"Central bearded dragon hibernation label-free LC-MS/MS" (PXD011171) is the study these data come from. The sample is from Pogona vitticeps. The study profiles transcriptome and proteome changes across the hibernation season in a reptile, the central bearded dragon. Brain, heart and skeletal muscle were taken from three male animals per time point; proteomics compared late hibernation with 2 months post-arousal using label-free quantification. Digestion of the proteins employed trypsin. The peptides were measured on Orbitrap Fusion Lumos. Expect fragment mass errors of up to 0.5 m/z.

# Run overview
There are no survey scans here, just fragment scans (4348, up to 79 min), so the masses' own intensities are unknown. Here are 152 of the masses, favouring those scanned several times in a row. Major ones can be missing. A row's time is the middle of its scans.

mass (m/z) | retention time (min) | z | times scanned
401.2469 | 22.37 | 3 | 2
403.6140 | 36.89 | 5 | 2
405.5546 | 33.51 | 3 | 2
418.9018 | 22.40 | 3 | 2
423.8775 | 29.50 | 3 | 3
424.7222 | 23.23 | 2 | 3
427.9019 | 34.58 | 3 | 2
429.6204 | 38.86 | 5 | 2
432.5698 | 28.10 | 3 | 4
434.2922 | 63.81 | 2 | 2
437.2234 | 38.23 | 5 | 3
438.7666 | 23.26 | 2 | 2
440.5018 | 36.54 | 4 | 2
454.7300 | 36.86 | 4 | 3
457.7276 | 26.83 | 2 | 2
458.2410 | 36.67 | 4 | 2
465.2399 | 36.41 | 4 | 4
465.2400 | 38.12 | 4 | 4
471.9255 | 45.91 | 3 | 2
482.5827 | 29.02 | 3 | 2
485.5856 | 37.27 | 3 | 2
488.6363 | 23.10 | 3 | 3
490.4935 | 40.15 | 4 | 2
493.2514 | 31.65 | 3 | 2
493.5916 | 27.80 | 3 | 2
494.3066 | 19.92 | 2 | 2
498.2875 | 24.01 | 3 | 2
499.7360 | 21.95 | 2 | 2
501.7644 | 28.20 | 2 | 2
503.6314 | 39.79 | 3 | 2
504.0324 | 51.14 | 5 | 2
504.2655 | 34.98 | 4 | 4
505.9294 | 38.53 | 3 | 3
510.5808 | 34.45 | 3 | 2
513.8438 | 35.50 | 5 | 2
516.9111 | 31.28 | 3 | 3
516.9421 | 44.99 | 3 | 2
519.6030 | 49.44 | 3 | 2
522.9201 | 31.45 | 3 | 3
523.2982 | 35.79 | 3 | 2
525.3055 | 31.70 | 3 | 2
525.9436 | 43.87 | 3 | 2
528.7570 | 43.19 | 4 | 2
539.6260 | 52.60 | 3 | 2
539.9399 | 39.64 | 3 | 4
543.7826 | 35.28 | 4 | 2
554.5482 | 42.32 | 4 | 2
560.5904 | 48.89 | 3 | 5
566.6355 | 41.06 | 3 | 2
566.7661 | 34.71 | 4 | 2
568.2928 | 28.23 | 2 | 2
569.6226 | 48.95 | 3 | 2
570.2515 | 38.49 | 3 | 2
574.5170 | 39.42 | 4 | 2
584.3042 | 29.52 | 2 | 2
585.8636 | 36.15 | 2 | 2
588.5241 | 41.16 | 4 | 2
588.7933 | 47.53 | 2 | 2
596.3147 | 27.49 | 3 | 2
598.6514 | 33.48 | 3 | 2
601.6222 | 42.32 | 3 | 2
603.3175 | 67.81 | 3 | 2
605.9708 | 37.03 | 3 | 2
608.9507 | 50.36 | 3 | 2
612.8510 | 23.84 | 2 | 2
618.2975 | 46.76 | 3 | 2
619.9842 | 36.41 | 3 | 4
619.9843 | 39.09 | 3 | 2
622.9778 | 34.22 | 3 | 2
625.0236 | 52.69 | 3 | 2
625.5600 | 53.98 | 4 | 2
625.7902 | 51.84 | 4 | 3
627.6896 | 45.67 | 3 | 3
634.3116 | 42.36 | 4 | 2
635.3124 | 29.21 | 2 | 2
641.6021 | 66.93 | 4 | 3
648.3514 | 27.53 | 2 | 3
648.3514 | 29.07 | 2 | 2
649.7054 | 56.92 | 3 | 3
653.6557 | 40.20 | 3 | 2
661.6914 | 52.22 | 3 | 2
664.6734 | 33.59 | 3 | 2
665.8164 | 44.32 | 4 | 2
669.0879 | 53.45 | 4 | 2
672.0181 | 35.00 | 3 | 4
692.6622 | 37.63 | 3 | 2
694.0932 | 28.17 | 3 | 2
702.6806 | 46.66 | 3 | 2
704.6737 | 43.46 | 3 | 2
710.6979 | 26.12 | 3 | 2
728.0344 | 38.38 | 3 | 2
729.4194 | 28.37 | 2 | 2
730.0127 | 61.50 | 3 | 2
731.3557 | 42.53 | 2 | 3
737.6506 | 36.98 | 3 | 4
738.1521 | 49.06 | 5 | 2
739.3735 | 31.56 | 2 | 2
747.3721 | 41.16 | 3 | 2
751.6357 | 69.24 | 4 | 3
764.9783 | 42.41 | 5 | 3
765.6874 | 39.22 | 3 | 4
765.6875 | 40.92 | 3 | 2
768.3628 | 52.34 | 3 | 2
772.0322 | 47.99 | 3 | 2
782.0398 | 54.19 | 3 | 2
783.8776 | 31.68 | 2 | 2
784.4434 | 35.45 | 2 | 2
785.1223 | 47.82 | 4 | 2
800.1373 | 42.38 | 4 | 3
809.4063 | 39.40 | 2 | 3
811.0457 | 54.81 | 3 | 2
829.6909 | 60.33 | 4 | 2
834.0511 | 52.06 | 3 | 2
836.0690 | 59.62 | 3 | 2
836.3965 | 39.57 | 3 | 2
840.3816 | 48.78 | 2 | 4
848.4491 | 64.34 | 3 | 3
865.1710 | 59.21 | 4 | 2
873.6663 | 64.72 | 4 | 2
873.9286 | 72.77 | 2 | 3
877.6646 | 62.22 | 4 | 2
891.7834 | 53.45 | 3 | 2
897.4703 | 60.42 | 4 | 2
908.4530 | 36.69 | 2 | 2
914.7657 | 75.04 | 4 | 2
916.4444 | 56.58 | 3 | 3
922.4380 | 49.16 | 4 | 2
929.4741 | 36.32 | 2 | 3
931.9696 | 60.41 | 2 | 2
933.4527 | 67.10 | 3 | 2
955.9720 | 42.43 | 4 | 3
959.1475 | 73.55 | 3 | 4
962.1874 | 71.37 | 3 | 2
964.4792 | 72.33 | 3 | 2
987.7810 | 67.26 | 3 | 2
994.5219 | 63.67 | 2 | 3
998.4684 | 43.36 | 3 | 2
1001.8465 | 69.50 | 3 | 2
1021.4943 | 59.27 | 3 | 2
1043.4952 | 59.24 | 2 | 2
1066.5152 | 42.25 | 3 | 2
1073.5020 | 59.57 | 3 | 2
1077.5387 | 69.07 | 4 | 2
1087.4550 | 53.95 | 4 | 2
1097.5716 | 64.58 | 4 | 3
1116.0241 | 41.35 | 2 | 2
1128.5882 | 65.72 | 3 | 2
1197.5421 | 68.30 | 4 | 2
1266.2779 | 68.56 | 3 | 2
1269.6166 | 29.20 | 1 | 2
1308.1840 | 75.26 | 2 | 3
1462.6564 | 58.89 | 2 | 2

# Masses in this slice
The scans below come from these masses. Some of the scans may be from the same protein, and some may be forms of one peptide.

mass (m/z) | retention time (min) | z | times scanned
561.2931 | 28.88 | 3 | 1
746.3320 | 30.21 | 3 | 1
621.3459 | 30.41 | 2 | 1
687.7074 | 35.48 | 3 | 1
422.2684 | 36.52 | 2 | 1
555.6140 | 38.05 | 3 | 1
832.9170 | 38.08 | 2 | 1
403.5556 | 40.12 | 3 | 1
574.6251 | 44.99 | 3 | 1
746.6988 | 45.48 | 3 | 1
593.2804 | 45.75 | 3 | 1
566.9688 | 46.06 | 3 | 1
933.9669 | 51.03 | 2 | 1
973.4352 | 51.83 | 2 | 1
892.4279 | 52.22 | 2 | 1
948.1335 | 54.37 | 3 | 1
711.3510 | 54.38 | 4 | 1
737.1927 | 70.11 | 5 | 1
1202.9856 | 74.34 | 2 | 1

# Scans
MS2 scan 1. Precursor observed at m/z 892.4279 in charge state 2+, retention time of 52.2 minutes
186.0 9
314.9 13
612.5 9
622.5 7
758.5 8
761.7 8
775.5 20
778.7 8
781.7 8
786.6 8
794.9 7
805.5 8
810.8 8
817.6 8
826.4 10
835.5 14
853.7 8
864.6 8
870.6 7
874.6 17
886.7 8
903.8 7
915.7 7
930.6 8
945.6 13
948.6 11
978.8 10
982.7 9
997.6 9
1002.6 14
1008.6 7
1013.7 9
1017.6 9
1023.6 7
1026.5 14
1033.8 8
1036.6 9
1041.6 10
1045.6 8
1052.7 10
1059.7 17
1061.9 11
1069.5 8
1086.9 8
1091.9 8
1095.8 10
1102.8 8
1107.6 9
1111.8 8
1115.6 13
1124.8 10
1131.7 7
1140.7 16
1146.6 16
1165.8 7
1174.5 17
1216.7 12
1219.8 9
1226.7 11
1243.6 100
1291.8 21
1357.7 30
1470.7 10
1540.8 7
Candidates, best first:
1. AIELNPSNAVYYC(cam)NR (prob. 0.99)
From: Small glutamine-rich tetratricopeptide repeat-containing protein alpha (SGTA, A0ABM5F6Z6)
Interpreted peaks: y4 (612.5); y10 2+ (622.5); y5-NH3 (758.5); y5 (775.5); y6 (874.6); y7 (945.6); y8 (1059.7); y9 (1146.6); y10-NH3 (1226.7); y10 (1243.6); y11 (1357.7); y12 (1470.7)

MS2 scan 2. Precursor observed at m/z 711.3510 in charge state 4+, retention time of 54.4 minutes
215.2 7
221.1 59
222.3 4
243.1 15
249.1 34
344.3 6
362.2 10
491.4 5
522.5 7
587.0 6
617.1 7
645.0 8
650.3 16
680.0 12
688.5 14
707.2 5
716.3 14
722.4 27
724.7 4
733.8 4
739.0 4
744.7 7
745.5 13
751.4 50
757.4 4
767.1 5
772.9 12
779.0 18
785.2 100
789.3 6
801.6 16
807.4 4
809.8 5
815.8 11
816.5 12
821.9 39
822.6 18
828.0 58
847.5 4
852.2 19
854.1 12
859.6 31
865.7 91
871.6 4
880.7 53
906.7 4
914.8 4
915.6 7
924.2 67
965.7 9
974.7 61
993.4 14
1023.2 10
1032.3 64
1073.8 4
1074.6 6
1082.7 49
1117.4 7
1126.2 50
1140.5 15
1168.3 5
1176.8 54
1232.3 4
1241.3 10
Candidates, best first:
1. TFLETSTDTSGTNEWEKRLSTSPVR (prob. 0.99)
From: Band 4.1-like protein 3 isoform X1 (EPB41L3, A0A6J0TT08)
Interpreted peaks: a2 (221.1); b2 (249.1); b3-H2O (344.3); b3 (362.2); b4 (491.4); y9 2+ (522.5); y10 2+ (587.0); y17 3+ (650.3); y11 2+ (680.0); y18 3+ (688.5); y19 3+ (722.4); b14-H2O 2+ (733.8); y12 2+ (744.7); y20 3+ (751.4); y21 3+ (785.2); y13 2+ (801.6); y22 3+ (828.0); y14 2+ (852.2); y23 3+ (865.7); y15-H2O 2+ (871.6); y15 2+ (880.7); y8 (915.6); y16 2+ (924.2); y17-H2O 2+ (965.7); y17 2+ (974.7); y18-H2O 2+ (1023.2); y18 2+ (1032.3); y19 2+ (1082.7); y20 2+ (1126.2); b11 (1140.5); y21 2+ (1176.8); y22-H2O 2+ (1232.3); y22 2+ (1241.3)

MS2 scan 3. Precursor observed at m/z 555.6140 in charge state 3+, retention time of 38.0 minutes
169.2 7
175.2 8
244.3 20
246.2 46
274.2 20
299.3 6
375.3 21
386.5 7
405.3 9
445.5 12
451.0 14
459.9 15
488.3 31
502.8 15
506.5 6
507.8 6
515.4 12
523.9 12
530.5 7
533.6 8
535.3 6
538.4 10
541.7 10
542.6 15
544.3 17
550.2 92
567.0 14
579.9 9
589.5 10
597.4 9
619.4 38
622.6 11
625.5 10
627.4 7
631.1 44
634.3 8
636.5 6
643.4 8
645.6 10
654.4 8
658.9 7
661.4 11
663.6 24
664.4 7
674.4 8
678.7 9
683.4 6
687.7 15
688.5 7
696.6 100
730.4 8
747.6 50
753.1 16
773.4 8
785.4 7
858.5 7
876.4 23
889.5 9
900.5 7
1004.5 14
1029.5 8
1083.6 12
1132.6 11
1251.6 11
Candidates, best first:
1. C(cam)LMKQKEQMIAER (prob. 0.99)
From: NADH dehydrogenase [ubiquinone] 1 beta subcomplex subunit 10 (NDUFB10, A0ABM5F100)
Interpreted peaks: y1 (175.2); a2 (246.2); b2 (274.2); y3 (375.3); b3 (405.3); b7-H2O 2+ (451.0); b7 2+ (459.9); y4 (488.3); y8 2+ (502.8); b8 2+ (523.9); y9 2+ (567.0); b9 2+ (589.5); y5 (619.4); y10 2+ (631.1); b5-H2O (643.4); b5 (661.4); y11 2+ (696.6); y6-NH3 (730.4); y6 (747.6); y12 2+ (753.1); y7-H2O (858.5); y7 (876.4); b7-H2O (900.5); y8 (1004.5); b8-NH3 (1029.5); y9 (1132.6)

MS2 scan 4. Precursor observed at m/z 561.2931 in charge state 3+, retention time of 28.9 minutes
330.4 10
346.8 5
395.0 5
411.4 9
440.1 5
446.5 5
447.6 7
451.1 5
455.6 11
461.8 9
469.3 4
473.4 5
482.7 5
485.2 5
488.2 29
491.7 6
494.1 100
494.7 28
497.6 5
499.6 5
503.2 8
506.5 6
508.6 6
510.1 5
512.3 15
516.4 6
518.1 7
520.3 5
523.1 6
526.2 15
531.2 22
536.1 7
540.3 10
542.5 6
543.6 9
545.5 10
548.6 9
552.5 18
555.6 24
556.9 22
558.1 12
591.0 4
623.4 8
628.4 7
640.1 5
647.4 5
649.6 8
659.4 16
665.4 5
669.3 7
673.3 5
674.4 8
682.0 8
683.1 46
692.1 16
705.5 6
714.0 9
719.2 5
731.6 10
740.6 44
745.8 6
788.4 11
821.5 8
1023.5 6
Candidates, best first:
1. SDPHRTSLETGTKPR (prob. 0.99)
From: rhomboid protease (PARL, A0A6J0UHM3)
Interpreted peaks: y6 2+ or y9 3+ (330.4); y12 3+ (461.8); y13 3+ (494.1); y9 2+ (494.7); b9 2+ (512.3); y5-H2O (540.3); y10 2+ (545.5); precursor-H2O 3+ (555.6); y11 2+ (623.4); y6 (659.4); y12-H2O 2+ (683.1); y12 2+ (692.1); y13-H2O 2+ (731.6); y13 2+ (740.6); y7 (788.4); b9 (1023.5)

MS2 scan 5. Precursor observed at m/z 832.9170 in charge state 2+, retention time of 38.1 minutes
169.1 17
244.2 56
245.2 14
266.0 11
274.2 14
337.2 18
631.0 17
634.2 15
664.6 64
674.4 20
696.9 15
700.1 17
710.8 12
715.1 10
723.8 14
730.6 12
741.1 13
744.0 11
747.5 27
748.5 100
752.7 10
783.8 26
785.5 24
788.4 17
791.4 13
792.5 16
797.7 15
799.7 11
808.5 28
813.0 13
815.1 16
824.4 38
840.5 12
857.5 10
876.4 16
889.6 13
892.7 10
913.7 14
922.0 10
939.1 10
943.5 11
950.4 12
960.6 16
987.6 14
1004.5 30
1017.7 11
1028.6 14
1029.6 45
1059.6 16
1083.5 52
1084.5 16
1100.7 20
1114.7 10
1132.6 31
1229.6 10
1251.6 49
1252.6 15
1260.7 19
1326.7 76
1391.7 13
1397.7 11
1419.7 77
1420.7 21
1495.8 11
Same neutral mass as scan 3, in a different charge state and at about the same time. Recurring here: that scan's b2, y6, y7, y8, y9 and y10 2+.
Candidates, best first:
1. C(cam)LMKQKEQMIAER (prob. 0.99)
From: NADH dehydrogenase [ubiquinone] 1 beta subcomplex subunit 10 (NDUFB10, A0ABM5F100)
Interpreted peaks: b2 (274.2); y10 2+ (631.0); y6 (747.5); precursor-H2O 2+ (824.4); y7 (876.4); y8 (1004.5); b8-H2O (1028.6); y9 (1132.6); y10 (1260.7); y11 (1391.7)

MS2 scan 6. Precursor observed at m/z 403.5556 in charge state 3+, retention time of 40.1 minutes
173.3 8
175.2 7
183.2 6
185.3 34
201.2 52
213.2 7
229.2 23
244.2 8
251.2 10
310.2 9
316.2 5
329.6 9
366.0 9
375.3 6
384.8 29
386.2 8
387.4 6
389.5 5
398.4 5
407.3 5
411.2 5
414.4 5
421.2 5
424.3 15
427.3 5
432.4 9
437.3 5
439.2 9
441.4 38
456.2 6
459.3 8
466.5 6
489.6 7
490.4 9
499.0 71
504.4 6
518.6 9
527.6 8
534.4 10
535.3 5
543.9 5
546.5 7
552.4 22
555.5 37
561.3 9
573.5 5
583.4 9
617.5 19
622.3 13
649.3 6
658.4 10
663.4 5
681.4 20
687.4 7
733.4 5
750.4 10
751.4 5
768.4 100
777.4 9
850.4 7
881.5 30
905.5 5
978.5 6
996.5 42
Candidates, best first:
1. VIDLSEKNYK (prob. 0.99)
From: Calsequestrin (LOC110091118, A0A6J0VJ48)
Interpreted peaks: a2 (185.3); b2 (213.2); y2 (310.2); b6 2+ (329.6); y3-NH3 (407.3); y3 (424.3); y7-H2O 2+ (432.4); b4 or y7 2+ (441.4); y8 2+ (499.0); y4-H2O (534.4); y4 (552.4); y9 2+ (555.5); y5-H2O (663.4); y5 (681.4); y6-H2O (750.4); y6 (768.4); y7 (881.5); y8-H2O (978.5); y8 (996.5)

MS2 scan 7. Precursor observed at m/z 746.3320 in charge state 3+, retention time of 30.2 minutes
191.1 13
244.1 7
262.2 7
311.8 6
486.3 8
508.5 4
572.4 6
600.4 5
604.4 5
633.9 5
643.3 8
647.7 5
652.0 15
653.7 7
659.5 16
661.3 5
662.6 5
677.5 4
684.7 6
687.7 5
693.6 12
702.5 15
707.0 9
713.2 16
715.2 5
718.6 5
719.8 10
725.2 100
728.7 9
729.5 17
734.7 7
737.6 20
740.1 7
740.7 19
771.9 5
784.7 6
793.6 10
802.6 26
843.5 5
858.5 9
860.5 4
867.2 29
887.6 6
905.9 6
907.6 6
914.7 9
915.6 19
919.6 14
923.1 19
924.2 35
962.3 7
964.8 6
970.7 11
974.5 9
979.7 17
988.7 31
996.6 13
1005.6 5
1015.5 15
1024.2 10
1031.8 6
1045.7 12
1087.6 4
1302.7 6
Candidates, best first:
1. KASKNAENATTGETAEENEAGD (prob. 0.99)
From: Proliferation-associated protein 2G4 (PA2G4, A0A6J0STW9)
Interpreted peaks: y2 (191.1); y3-H2O (244.1); y3 (262.2); b10 2+ (508.5); b6 (600.4); b13 2+ (652.0); b19 3+ (659.5); b14-H2O 2+ (693.6); b14 2+ (702.5); b7 or b15-NH3 2+ (729.5); precursor-H2O 3+ (740.7); b16-H2O 2+ (793.6); b16 2+ (802.6); b8 (843.5); b17 2+ (867.2); b9 or b18-H2O 2+ (914.7); b18 2+ (924.2); b19-H2O 2+ (979.7); b19 2+ (988.7); b10 (1015.5); b20 2+ (1024.2); b13 (1302.7)

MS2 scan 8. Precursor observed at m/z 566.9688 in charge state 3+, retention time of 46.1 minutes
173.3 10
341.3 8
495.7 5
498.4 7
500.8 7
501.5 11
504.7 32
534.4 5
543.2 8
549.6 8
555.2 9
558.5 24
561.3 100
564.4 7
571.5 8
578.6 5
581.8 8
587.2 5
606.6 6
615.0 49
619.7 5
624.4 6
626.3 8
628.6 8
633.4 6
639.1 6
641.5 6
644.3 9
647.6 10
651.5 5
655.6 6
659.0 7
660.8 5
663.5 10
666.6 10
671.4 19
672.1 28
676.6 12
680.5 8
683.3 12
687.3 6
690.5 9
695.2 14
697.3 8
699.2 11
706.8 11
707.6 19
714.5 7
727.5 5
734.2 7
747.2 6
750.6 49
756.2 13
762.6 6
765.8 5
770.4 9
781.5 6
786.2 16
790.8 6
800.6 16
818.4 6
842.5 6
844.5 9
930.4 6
Candidates, best first:
1. QASALIDRPAPQFER (prob. 0.99)
From: a variant or close relative of Band 4.1-like protein 3 isoform X1 (EPB41L3, A0A6J0TT08)
Interpreted peaks: b7-H2O 2+ or b4-NH3 (341.3); y9 2+ (558.5); y10 2+ (615.0); y11 2+ (671.4); y5 (676.6); y12 2+ (706.8); y13 2+ (750.6); y14 2+ (786.2); y7 (844.5)

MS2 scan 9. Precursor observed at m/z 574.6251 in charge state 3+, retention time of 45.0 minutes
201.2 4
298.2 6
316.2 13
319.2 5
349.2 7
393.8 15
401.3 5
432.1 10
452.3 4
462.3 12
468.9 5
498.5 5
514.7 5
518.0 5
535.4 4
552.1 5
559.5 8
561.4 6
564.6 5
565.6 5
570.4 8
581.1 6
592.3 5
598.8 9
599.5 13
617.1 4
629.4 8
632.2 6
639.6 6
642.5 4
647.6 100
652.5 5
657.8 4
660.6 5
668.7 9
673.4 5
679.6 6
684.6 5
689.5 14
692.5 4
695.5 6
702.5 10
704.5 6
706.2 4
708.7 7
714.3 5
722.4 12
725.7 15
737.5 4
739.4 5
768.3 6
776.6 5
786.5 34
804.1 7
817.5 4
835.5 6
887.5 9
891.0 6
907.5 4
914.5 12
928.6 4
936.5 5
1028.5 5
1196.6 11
Candidates, best first:
1. ISDLPPANPDHIGGYR (prob. 0.99)
From: Electrogenic aspartate/glutamate antiporter SLC25A12, mitochondrial isoform X1 (SLC25A12, A0ABM5ESI7)
Interpreted peaks: b2 (201.2); b3-H2O (298.2); b3 (316.2); y11-H2O 3+ (393.8); y12 3+ (432.1); y4 (452.3); b11-H2O 2+ (570.4); y11 2+ (598.8); y12 2+ (647.6); y6 (702.5); y7 (817.5); b9-H2O (887.5); y8 (914.5); y9 (1028.5); y11 (1196.6)

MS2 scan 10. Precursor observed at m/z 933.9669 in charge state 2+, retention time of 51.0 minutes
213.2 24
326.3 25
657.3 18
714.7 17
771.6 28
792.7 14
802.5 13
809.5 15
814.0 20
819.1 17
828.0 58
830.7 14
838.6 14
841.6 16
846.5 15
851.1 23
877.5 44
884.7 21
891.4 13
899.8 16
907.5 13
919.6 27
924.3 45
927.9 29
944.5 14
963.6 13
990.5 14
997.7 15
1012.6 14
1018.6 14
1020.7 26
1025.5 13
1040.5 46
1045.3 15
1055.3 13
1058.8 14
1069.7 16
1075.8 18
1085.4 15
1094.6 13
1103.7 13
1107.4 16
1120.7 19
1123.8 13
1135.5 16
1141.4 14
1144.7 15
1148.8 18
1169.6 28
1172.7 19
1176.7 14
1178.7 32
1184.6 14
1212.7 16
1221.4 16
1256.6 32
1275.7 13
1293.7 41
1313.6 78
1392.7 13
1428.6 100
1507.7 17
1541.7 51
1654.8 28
Candidates, best first:
1. VILLDGSEYGC(cam)EVEKR (prob. 0.99)
From: Band 4.1-like protein 3 isoform X1 (EPB41L3, A0A6J0TT08)
Interpreted peaks: b2 (213.2); b3 (326.3); y11 2+ (657.3); y12 2+ (714.7); y13 2+ (771.6); b8-H2O (809.5); y14-H2O 2+ (819.1); y14 2+ (828.0); y7 (877.5); y15 2+ (884.7); b9 (990.5); y8 (1040.5); y9 (1169.6); y10 (1256.6); y11 (1313.6); y12 (1428.6); y13 (1541.7); y14 (1654.8)

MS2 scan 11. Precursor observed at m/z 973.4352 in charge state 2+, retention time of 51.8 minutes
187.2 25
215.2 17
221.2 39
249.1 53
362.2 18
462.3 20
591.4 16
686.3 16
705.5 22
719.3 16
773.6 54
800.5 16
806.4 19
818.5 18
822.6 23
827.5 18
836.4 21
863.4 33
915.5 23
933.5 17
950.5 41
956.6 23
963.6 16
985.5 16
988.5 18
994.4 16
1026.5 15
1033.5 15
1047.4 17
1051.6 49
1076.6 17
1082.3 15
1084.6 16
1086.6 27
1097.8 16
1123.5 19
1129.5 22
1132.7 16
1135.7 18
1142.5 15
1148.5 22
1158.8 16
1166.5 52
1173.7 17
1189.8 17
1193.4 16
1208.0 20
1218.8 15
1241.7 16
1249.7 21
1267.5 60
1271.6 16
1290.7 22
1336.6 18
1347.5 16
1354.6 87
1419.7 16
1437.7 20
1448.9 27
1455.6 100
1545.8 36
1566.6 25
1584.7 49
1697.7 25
Candidates, best first:
1. TFLETSTDTSGTNEWEK (prob. 0.99)
From: Band 4.1-like protein 3 isoform X1 (EPB41L3, A0A6J0TT08)
Interpreted peaks: a2 (221.2); b2 (249.1); b3 (362.2); y3 (462.3); y4 (591.4); y13-H2O 2+ (719.3); y6 (806.4); y7 (863.4); y8 (950.5); y9-H2O (1033.5); y9 (1051.6); y10-H2O (1148.5); y10 (1166.5); b12 (1241.7); y11 (1267.5); y12-H2O (1336.6); y12 (1354.6); y13-H2O (1437.7); y13 (1455.6); y14-H2O (1566.6); y14 (1584.7); y15 (1697.7)

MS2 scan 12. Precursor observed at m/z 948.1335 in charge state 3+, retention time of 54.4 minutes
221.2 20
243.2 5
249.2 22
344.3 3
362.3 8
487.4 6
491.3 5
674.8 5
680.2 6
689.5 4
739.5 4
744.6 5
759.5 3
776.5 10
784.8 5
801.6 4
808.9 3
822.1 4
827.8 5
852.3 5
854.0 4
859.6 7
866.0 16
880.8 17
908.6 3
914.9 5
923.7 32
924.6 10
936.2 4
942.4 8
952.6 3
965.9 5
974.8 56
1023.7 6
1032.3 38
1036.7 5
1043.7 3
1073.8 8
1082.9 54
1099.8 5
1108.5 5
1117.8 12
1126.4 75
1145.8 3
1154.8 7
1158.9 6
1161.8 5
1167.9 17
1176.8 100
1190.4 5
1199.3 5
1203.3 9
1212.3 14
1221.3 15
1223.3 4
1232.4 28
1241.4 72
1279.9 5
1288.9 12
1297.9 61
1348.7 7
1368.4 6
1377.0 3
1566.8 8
Same neutral mass as scan 2, at another charge and at about the same time. Shared peaks include that scan's y15 2+, y16 2+, y17 2+, y18 2+, y19 2+, y20 2+, y21 2+ and y22 2+.
Candidates, best first:
1. TFLETSTDTSGTNEWEKRLSTSPVR (prob. 0.99)
From: Band 4.1-like protein 3 isoform X1 (EPB41L3, A0A6J0TT08)
Interpreted peaks: a2 (221.2); b2 (249.2); b3-H2O (344.3); b3 (362.3); b4 (491.3); y11 2+ (680.2); y12 2+ (744.6); y7 (759.5); y13 2+ (801.6); y15 2+ (880.8); y16 2+ (923.7); precursor-H2O 3+ (942.4); y17 2+ (974.8); y18 2+ (1032.3); y9 (1043.7); y19-H2O 2+ (1073.8); y19 2+ (1082.9); y20 2+ (1126.4); y10-H2O (1154.8); y21-H2O 2+ (1167.9); y21 2+ (1176.8); y22-H2O 2+ (1232.4); y22 2+ (1241.4); y23-H2O 2+ (1288.9); y23 2+ (1297.9)

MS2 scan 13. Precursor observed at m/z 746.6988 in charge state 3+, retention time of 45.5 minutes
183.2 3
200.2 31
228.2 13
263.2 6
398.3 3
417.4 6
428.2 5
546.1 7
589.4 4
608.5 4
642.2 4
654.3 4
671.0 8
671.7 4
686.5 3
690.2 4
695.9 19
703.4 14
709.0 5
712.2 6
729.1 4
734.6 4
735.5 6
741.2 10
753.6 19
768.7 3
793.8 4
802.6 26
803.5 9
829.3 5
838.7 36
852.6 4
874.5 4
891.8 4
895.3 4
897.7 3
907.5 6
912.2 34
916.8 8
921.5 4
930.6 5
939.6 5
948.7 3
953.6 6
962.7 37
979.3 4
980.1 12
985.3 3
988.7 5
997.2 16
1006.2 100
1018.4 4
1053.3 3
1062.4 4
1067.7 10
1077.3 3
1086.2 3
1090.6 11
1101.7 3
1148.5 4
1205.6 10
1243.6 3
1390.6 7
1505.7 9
Candidates, best first:
1. NLSTFAVDGKDC(cam)KVNGDIER (prob. 0.99)
From: Glutamine amidotransferase-like class 1 domain-containing protein 3, mitochondrial (GATD3, A0ABM5FY16)
Interpreted peaks: a2 (200.2); b2 (228.2); b4-H2O (398.3); y3 (417.4); y5 (589.4); y12 2+ (695.9); y6 (703.4); y13 2+ (753.6); y14 2+ or y7 (802.6); y15 2+ (838.7); y16 2+ (912.2); y8 (930.6); y17-H2O 2+ (953.6); y17 2+ (962.7); y18-H2O 2+ (997.2); y18 2+ (1006.2); y9 (1090.6); b11 (1148.5); y10 (1205.6); y12 (1390.6); y13 (1505.7)

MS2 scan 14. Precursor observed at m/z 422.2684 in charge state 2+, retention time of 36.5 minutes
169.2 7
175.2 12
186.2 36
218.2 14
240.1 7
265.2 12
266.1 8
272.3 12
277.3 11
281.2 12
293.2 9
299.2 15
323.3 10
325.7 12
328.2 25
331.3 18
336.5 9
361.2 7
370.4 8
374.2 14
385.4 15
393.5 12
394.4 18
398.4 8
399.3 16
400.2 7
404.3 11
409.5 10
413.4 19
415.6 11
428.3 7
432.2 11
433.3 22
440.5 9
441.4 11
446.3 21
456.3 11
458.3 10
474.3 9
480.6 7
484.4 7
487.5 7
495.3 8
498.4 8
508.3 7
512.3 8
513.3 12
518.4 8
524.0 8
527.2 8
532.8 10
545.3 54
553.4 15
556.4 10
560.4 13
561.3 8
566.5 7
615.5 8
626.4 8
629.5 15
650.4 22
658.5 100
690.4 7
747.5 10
Candidates, best first:
1. GKIVDLAK (prob. 0.99)
From: Glutamine amidotransferase-like class 1 domain-containing protein 3, mitochondrial (GATD3, A0ABM5FY16)
Interpreted peaks: b2-NH3 (169.2); b2 (186.2); y2 (218.2); b3-H2O (281.2); b3 (299.2); y3 (331.3); a4 (370.4); b4 (398.4); precursor-H2O 2+ (413.4); y4-H2O (428.3); y4 (446.3); b5-H2O (495.3); b5 (513.3); y5 (545.3); b6 (626.4); y6 (658.5)

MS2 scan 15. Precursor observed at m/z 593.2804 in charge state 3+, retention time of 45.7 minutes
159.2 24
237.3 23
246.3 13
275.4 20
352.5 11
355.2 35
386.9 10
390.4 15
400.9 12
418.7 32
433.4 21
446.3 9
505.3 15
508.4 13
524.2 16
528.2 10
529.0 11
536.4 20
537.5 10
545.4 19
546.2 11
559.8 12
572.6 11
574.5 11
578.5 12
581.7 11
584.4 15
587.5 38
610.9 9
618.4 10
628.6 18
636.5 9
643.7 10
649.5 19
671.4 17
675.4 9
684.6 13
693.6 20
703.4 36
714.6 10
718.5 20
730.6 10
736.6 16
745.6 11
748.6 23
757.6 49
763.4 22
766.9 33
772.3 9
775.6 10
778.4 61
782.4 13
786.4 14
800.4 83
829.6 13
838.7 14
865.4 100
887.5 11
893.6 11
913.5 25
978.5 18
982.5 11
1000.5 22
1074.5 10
Candidates, best first:
1. TYKDYEISWSDDKK (prob. 0.99)
From: 14 kDa phosphohistidine phosphatase-like (LOC110090928, A0A6J0VCB4)
Interpreted peaks: imm(W) (159.2); y2 (275.4); y3 (390.4); b6 2+ (400.9); y7 2+ (433.4); y4 (505.3); b4 (508.4); precursor-H2O 3+ (587.5); b5 (671.4); y11 2+ (693.6); y12 2+ (757.6); a6 (772.3); y6 (778.4); b6 (800.4); y7 (865.4); b7 (913.5); y8 (978.5); b8-H2O (982.5); b8 (1000.5)

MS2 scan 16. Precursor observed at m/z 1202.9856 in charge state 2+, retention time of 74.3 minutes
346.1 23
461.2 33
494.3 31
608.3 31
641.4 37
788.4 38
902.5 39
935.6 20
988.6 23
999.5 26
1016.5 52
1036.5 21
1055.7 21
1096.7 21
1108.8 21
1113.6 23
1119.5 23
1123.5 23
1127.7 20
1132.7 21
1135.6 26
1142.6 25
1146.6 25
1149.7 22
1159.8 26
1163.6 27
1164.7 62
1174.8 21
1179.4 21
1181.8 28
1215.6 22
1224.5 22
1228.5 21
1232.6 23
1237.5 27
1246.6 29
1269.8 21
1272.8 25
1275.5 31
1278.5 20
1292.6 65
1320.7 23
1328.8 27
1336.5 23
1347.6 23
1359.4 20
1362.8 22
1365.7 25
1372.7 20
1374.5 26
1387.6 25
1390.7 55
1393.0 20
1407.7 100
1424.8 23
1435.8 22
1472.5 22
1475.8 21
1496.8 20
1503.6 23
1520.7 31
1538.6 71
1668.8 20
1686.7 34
Candidates, best first:
1. AVHADFFNNFEDMFDDDDIQ (prob. 0.90)
From: COP9 signalosome complex subunit 9 (COPS9, A0A6J0V2T6)
Interpreted peaks: b5 (494.3); b6 (641.4); b7 (788.4); b8 (902.5); b9-NH3 (999.5); b9 (1016.5); a10 (1135.6); b10-NH3 (1146.6); b10 (1163.6); y10-H2O (1224.5); b11 (1292.6); b12 (1407.7); y12 (1503.6); b13-H2O (1520.7); b13 (1538.6); b14-NH3 (1668.8)

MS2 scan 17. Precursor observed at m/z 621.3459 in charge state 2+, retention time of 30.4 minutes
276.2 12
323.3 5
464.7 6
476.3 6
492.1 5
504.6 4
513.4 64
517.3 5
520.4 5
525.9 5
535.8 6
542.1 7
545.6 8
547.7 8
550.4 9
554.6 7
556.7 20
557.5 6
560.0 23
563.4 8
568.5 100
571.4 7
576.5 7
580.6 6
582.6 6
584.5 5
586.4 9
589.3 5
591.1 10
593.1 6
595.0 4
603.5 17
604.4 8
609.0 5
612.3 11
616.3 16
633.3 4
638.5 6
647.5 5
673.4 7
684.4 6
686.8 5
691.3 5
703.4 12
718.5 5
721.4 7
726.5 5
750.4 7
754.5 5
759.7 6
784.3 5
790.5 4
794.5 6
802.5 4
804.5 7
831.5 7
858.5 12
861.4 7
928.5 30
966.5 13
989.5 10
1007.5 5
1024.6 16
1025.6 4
Candidates, best first:
1. (ac)-SSPPKVKAETR (prob. 0.99)
From: Death-associated protein 1 (DAP, A0A6J0VEH7)
Interpreted peaks: y2 (276.2); y4 (476.3); y9 2+ (513.4); y10 2+ (556.7); y5-H2O (586.4); precursor-H2O 2+ (612.3); b6 (638.5); y6 (703.4); y7 (831.5); y8 (928.5); b9 (966.5)

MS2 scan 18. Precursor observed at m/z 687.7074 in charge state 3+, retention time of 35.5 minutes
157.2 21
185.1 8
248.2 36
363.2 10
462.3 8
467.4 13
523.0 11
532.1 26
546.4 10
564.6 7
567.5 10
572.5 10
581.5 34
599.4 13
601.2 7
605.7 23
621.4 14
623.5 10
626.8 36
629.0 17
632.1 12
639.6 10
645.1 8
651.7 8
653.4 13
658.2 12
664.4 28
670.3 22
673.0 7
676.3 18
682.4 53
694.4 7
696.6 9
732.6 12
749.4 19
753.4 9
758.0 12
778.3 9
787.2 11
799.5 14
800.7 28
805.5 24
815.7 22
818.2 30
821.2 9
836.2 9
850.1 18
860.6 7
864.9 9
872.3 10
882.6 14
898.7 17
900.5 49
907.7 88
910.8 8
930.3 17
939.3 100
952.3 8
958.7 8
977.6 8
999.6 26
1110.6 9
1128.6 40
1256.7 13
Candidates, best first:
1. ALGGKHQIKEVTEAHVDTK (prob. 0.99)
From: Glutamine amidotransferase-like class 1 domain-containing protein 3, mitochondrial (GATD3, A0ABM5FY16)
Interpreted peaks: a2 (157.2); b2 (185.1); y2 (248.2); y3 (363.2); y4 (462.3); b9 2+ (467.4); b10-H2O 2+ (523.0); b10 2+ (532.1); b6-H2O (546.4); y10 2+ (564.6); b11-H2O 2+ (572.5); b11 2+ (581.5); y5 (599.4); y17 3+ (626.8); y11 2+ (629.0); b12 2+ (632.1); a7 or y18 3+ (664.4); y6 (670.3); b13 2+ (696.6); y13 2+ (749.4); y7 (799.5); b15 2+ (800.7); b8 (805.5); y14 2+ (818.2); b16 2+ (850.1); b17-H2O 2+ (898.7); y8 (900.5); b17 2+ (907.7); y16 2+ (910.8); y17 2+ (939.3); y9 (999.6); y10 (1128.6); y11 (1256.7)

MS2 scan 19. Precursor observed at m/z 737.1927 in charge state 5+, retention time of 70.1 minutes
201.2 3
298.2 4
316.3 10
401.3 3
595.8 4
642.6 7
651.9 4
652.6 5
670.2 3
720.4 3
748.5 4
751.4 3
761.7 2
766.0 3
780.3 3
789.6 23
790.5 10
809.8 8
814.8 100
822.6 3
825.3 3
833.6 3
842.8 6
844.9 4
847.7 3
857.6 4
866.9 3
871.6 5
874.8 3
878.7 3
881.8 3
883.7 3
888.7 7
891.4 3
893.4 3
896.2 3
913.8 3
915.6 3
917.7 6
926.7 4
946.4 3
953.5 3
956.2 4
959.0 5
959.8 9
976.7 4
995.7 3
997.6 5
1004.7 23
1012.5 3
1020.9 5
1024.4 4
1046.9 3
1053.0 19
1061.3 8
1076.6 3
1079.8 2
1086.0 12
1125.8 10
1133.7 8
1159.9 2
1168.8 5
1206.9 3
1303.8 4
Candidates, best first:
1. ISDLPPANPDHIGGYRLATATFAGIESKFGLSLPR (prob. 0.90)
From: Electrogenic aspartate/glutamate antiporter SLC25A12, mitochondrial isoform X1 (SLC25A12, A0ABM5ESI7)
Interpreted peaks: b2 (201.2); b3-H2O (298.2); b3 (316.3); a4 (401.3); y6 (642.6); y7 (789.6); y8 (917.7); y9 (1004.7); y30 3+ (1053.0); y10 (1133.7); y23 2+ (1206.9); y12 (1303.8)

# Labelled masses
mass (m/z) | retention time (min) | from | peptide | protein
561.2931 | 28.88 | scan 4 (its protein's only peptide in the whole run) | SDPHRTSLETGTKPR | PARL (rests on one peptide)
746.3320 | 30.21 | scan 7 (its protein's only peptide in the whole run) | KASKNAENATTGETAEENEAGD | PA2G4 (rests on one peptide)
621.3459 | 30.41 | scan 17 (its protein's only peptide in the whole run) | (ac)-SSPPKVKAETR | DAP (rests on one peptide)
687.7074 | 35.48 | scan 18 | ALGGKHQIKEVTEAHVDTK | GATD3
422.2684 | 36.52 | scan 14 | GKIVDLAK | GATD3
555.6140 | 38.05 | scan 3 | C(cam)LMKQKEQMIAER | NDUFB10
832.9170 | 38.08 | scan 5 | C(cam)LMKQKEQMIAER | NDUFB10
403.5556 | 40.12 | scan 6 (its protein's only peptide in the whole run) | VIDLSEKNYK | Calsequestrin (A0A6J0VJ48) (rests on one peptide)
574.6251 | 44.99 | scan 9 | ISDLPPANPDHIGGYR | SLC25A12
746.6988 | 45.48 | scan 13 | NLSTFAVDGKDC(cam)KVNGDIER | GATD3
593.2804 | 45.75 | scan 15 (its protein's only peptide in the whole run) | TYKDYEISWSDDKK | 14 kDa phosphohistidine phosphatase-like (A0A6J0VCB4) (rests on one peptide)
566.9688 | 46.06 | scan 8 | QASALIDRPAPQFER | a variant or close relative of EPB41L3
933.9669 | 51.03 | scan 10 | VILLDGSEYGC(cam)EVEKR | EPB41L3
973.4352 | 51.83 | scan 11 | TFLETSTDTSGTNEWEK | EPB41L3
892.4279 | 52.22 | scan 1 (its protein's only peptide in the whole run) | AIELNPSNAVYYC(cam)NR | SGTA (rests on one peptide)
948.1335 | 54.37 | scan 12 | TFLETSTDTSGTNEWEKRLSTSPVR | EPB41L3
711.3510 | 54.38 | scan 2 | TFLETSTDTSGTNEWEKRLSTSPVR | EPB41L3
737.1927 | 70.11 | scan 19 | ISDLPPANPDHIGGYRLATATFAGIESKFGLSLPR | SLC25A12
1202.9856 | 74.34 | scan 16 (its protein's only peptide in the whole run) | AVHADFFNNFEDMFDDDDIQ | COPS9 (rests on one peptide)

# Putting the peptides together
- Scans 2, 8, 10, 11 and 12: 4 peptides of Band 4.1-like protein 3 isoform X1 (EPB41L3, A0A6J0TT08) or of its close relatives.
- Scans 9 and 19: 2 peptides of Electrogenic aspartate/glutamate antiporter SLC25A12, mitochondrial isoform X1 (SLC25A12, A0ABM5ESI7). These scans cover residues 643-677 of its 696 residues.
- Scans 13, 14 and 18: 3 peptides of Glutamine amidotransferase-like class 1 domain-containing protein 3, mitochondrial (GATD3, A0ABM5FY16). These scans cover residues 113-120, 140-159 and 213-231 of its 266 residues.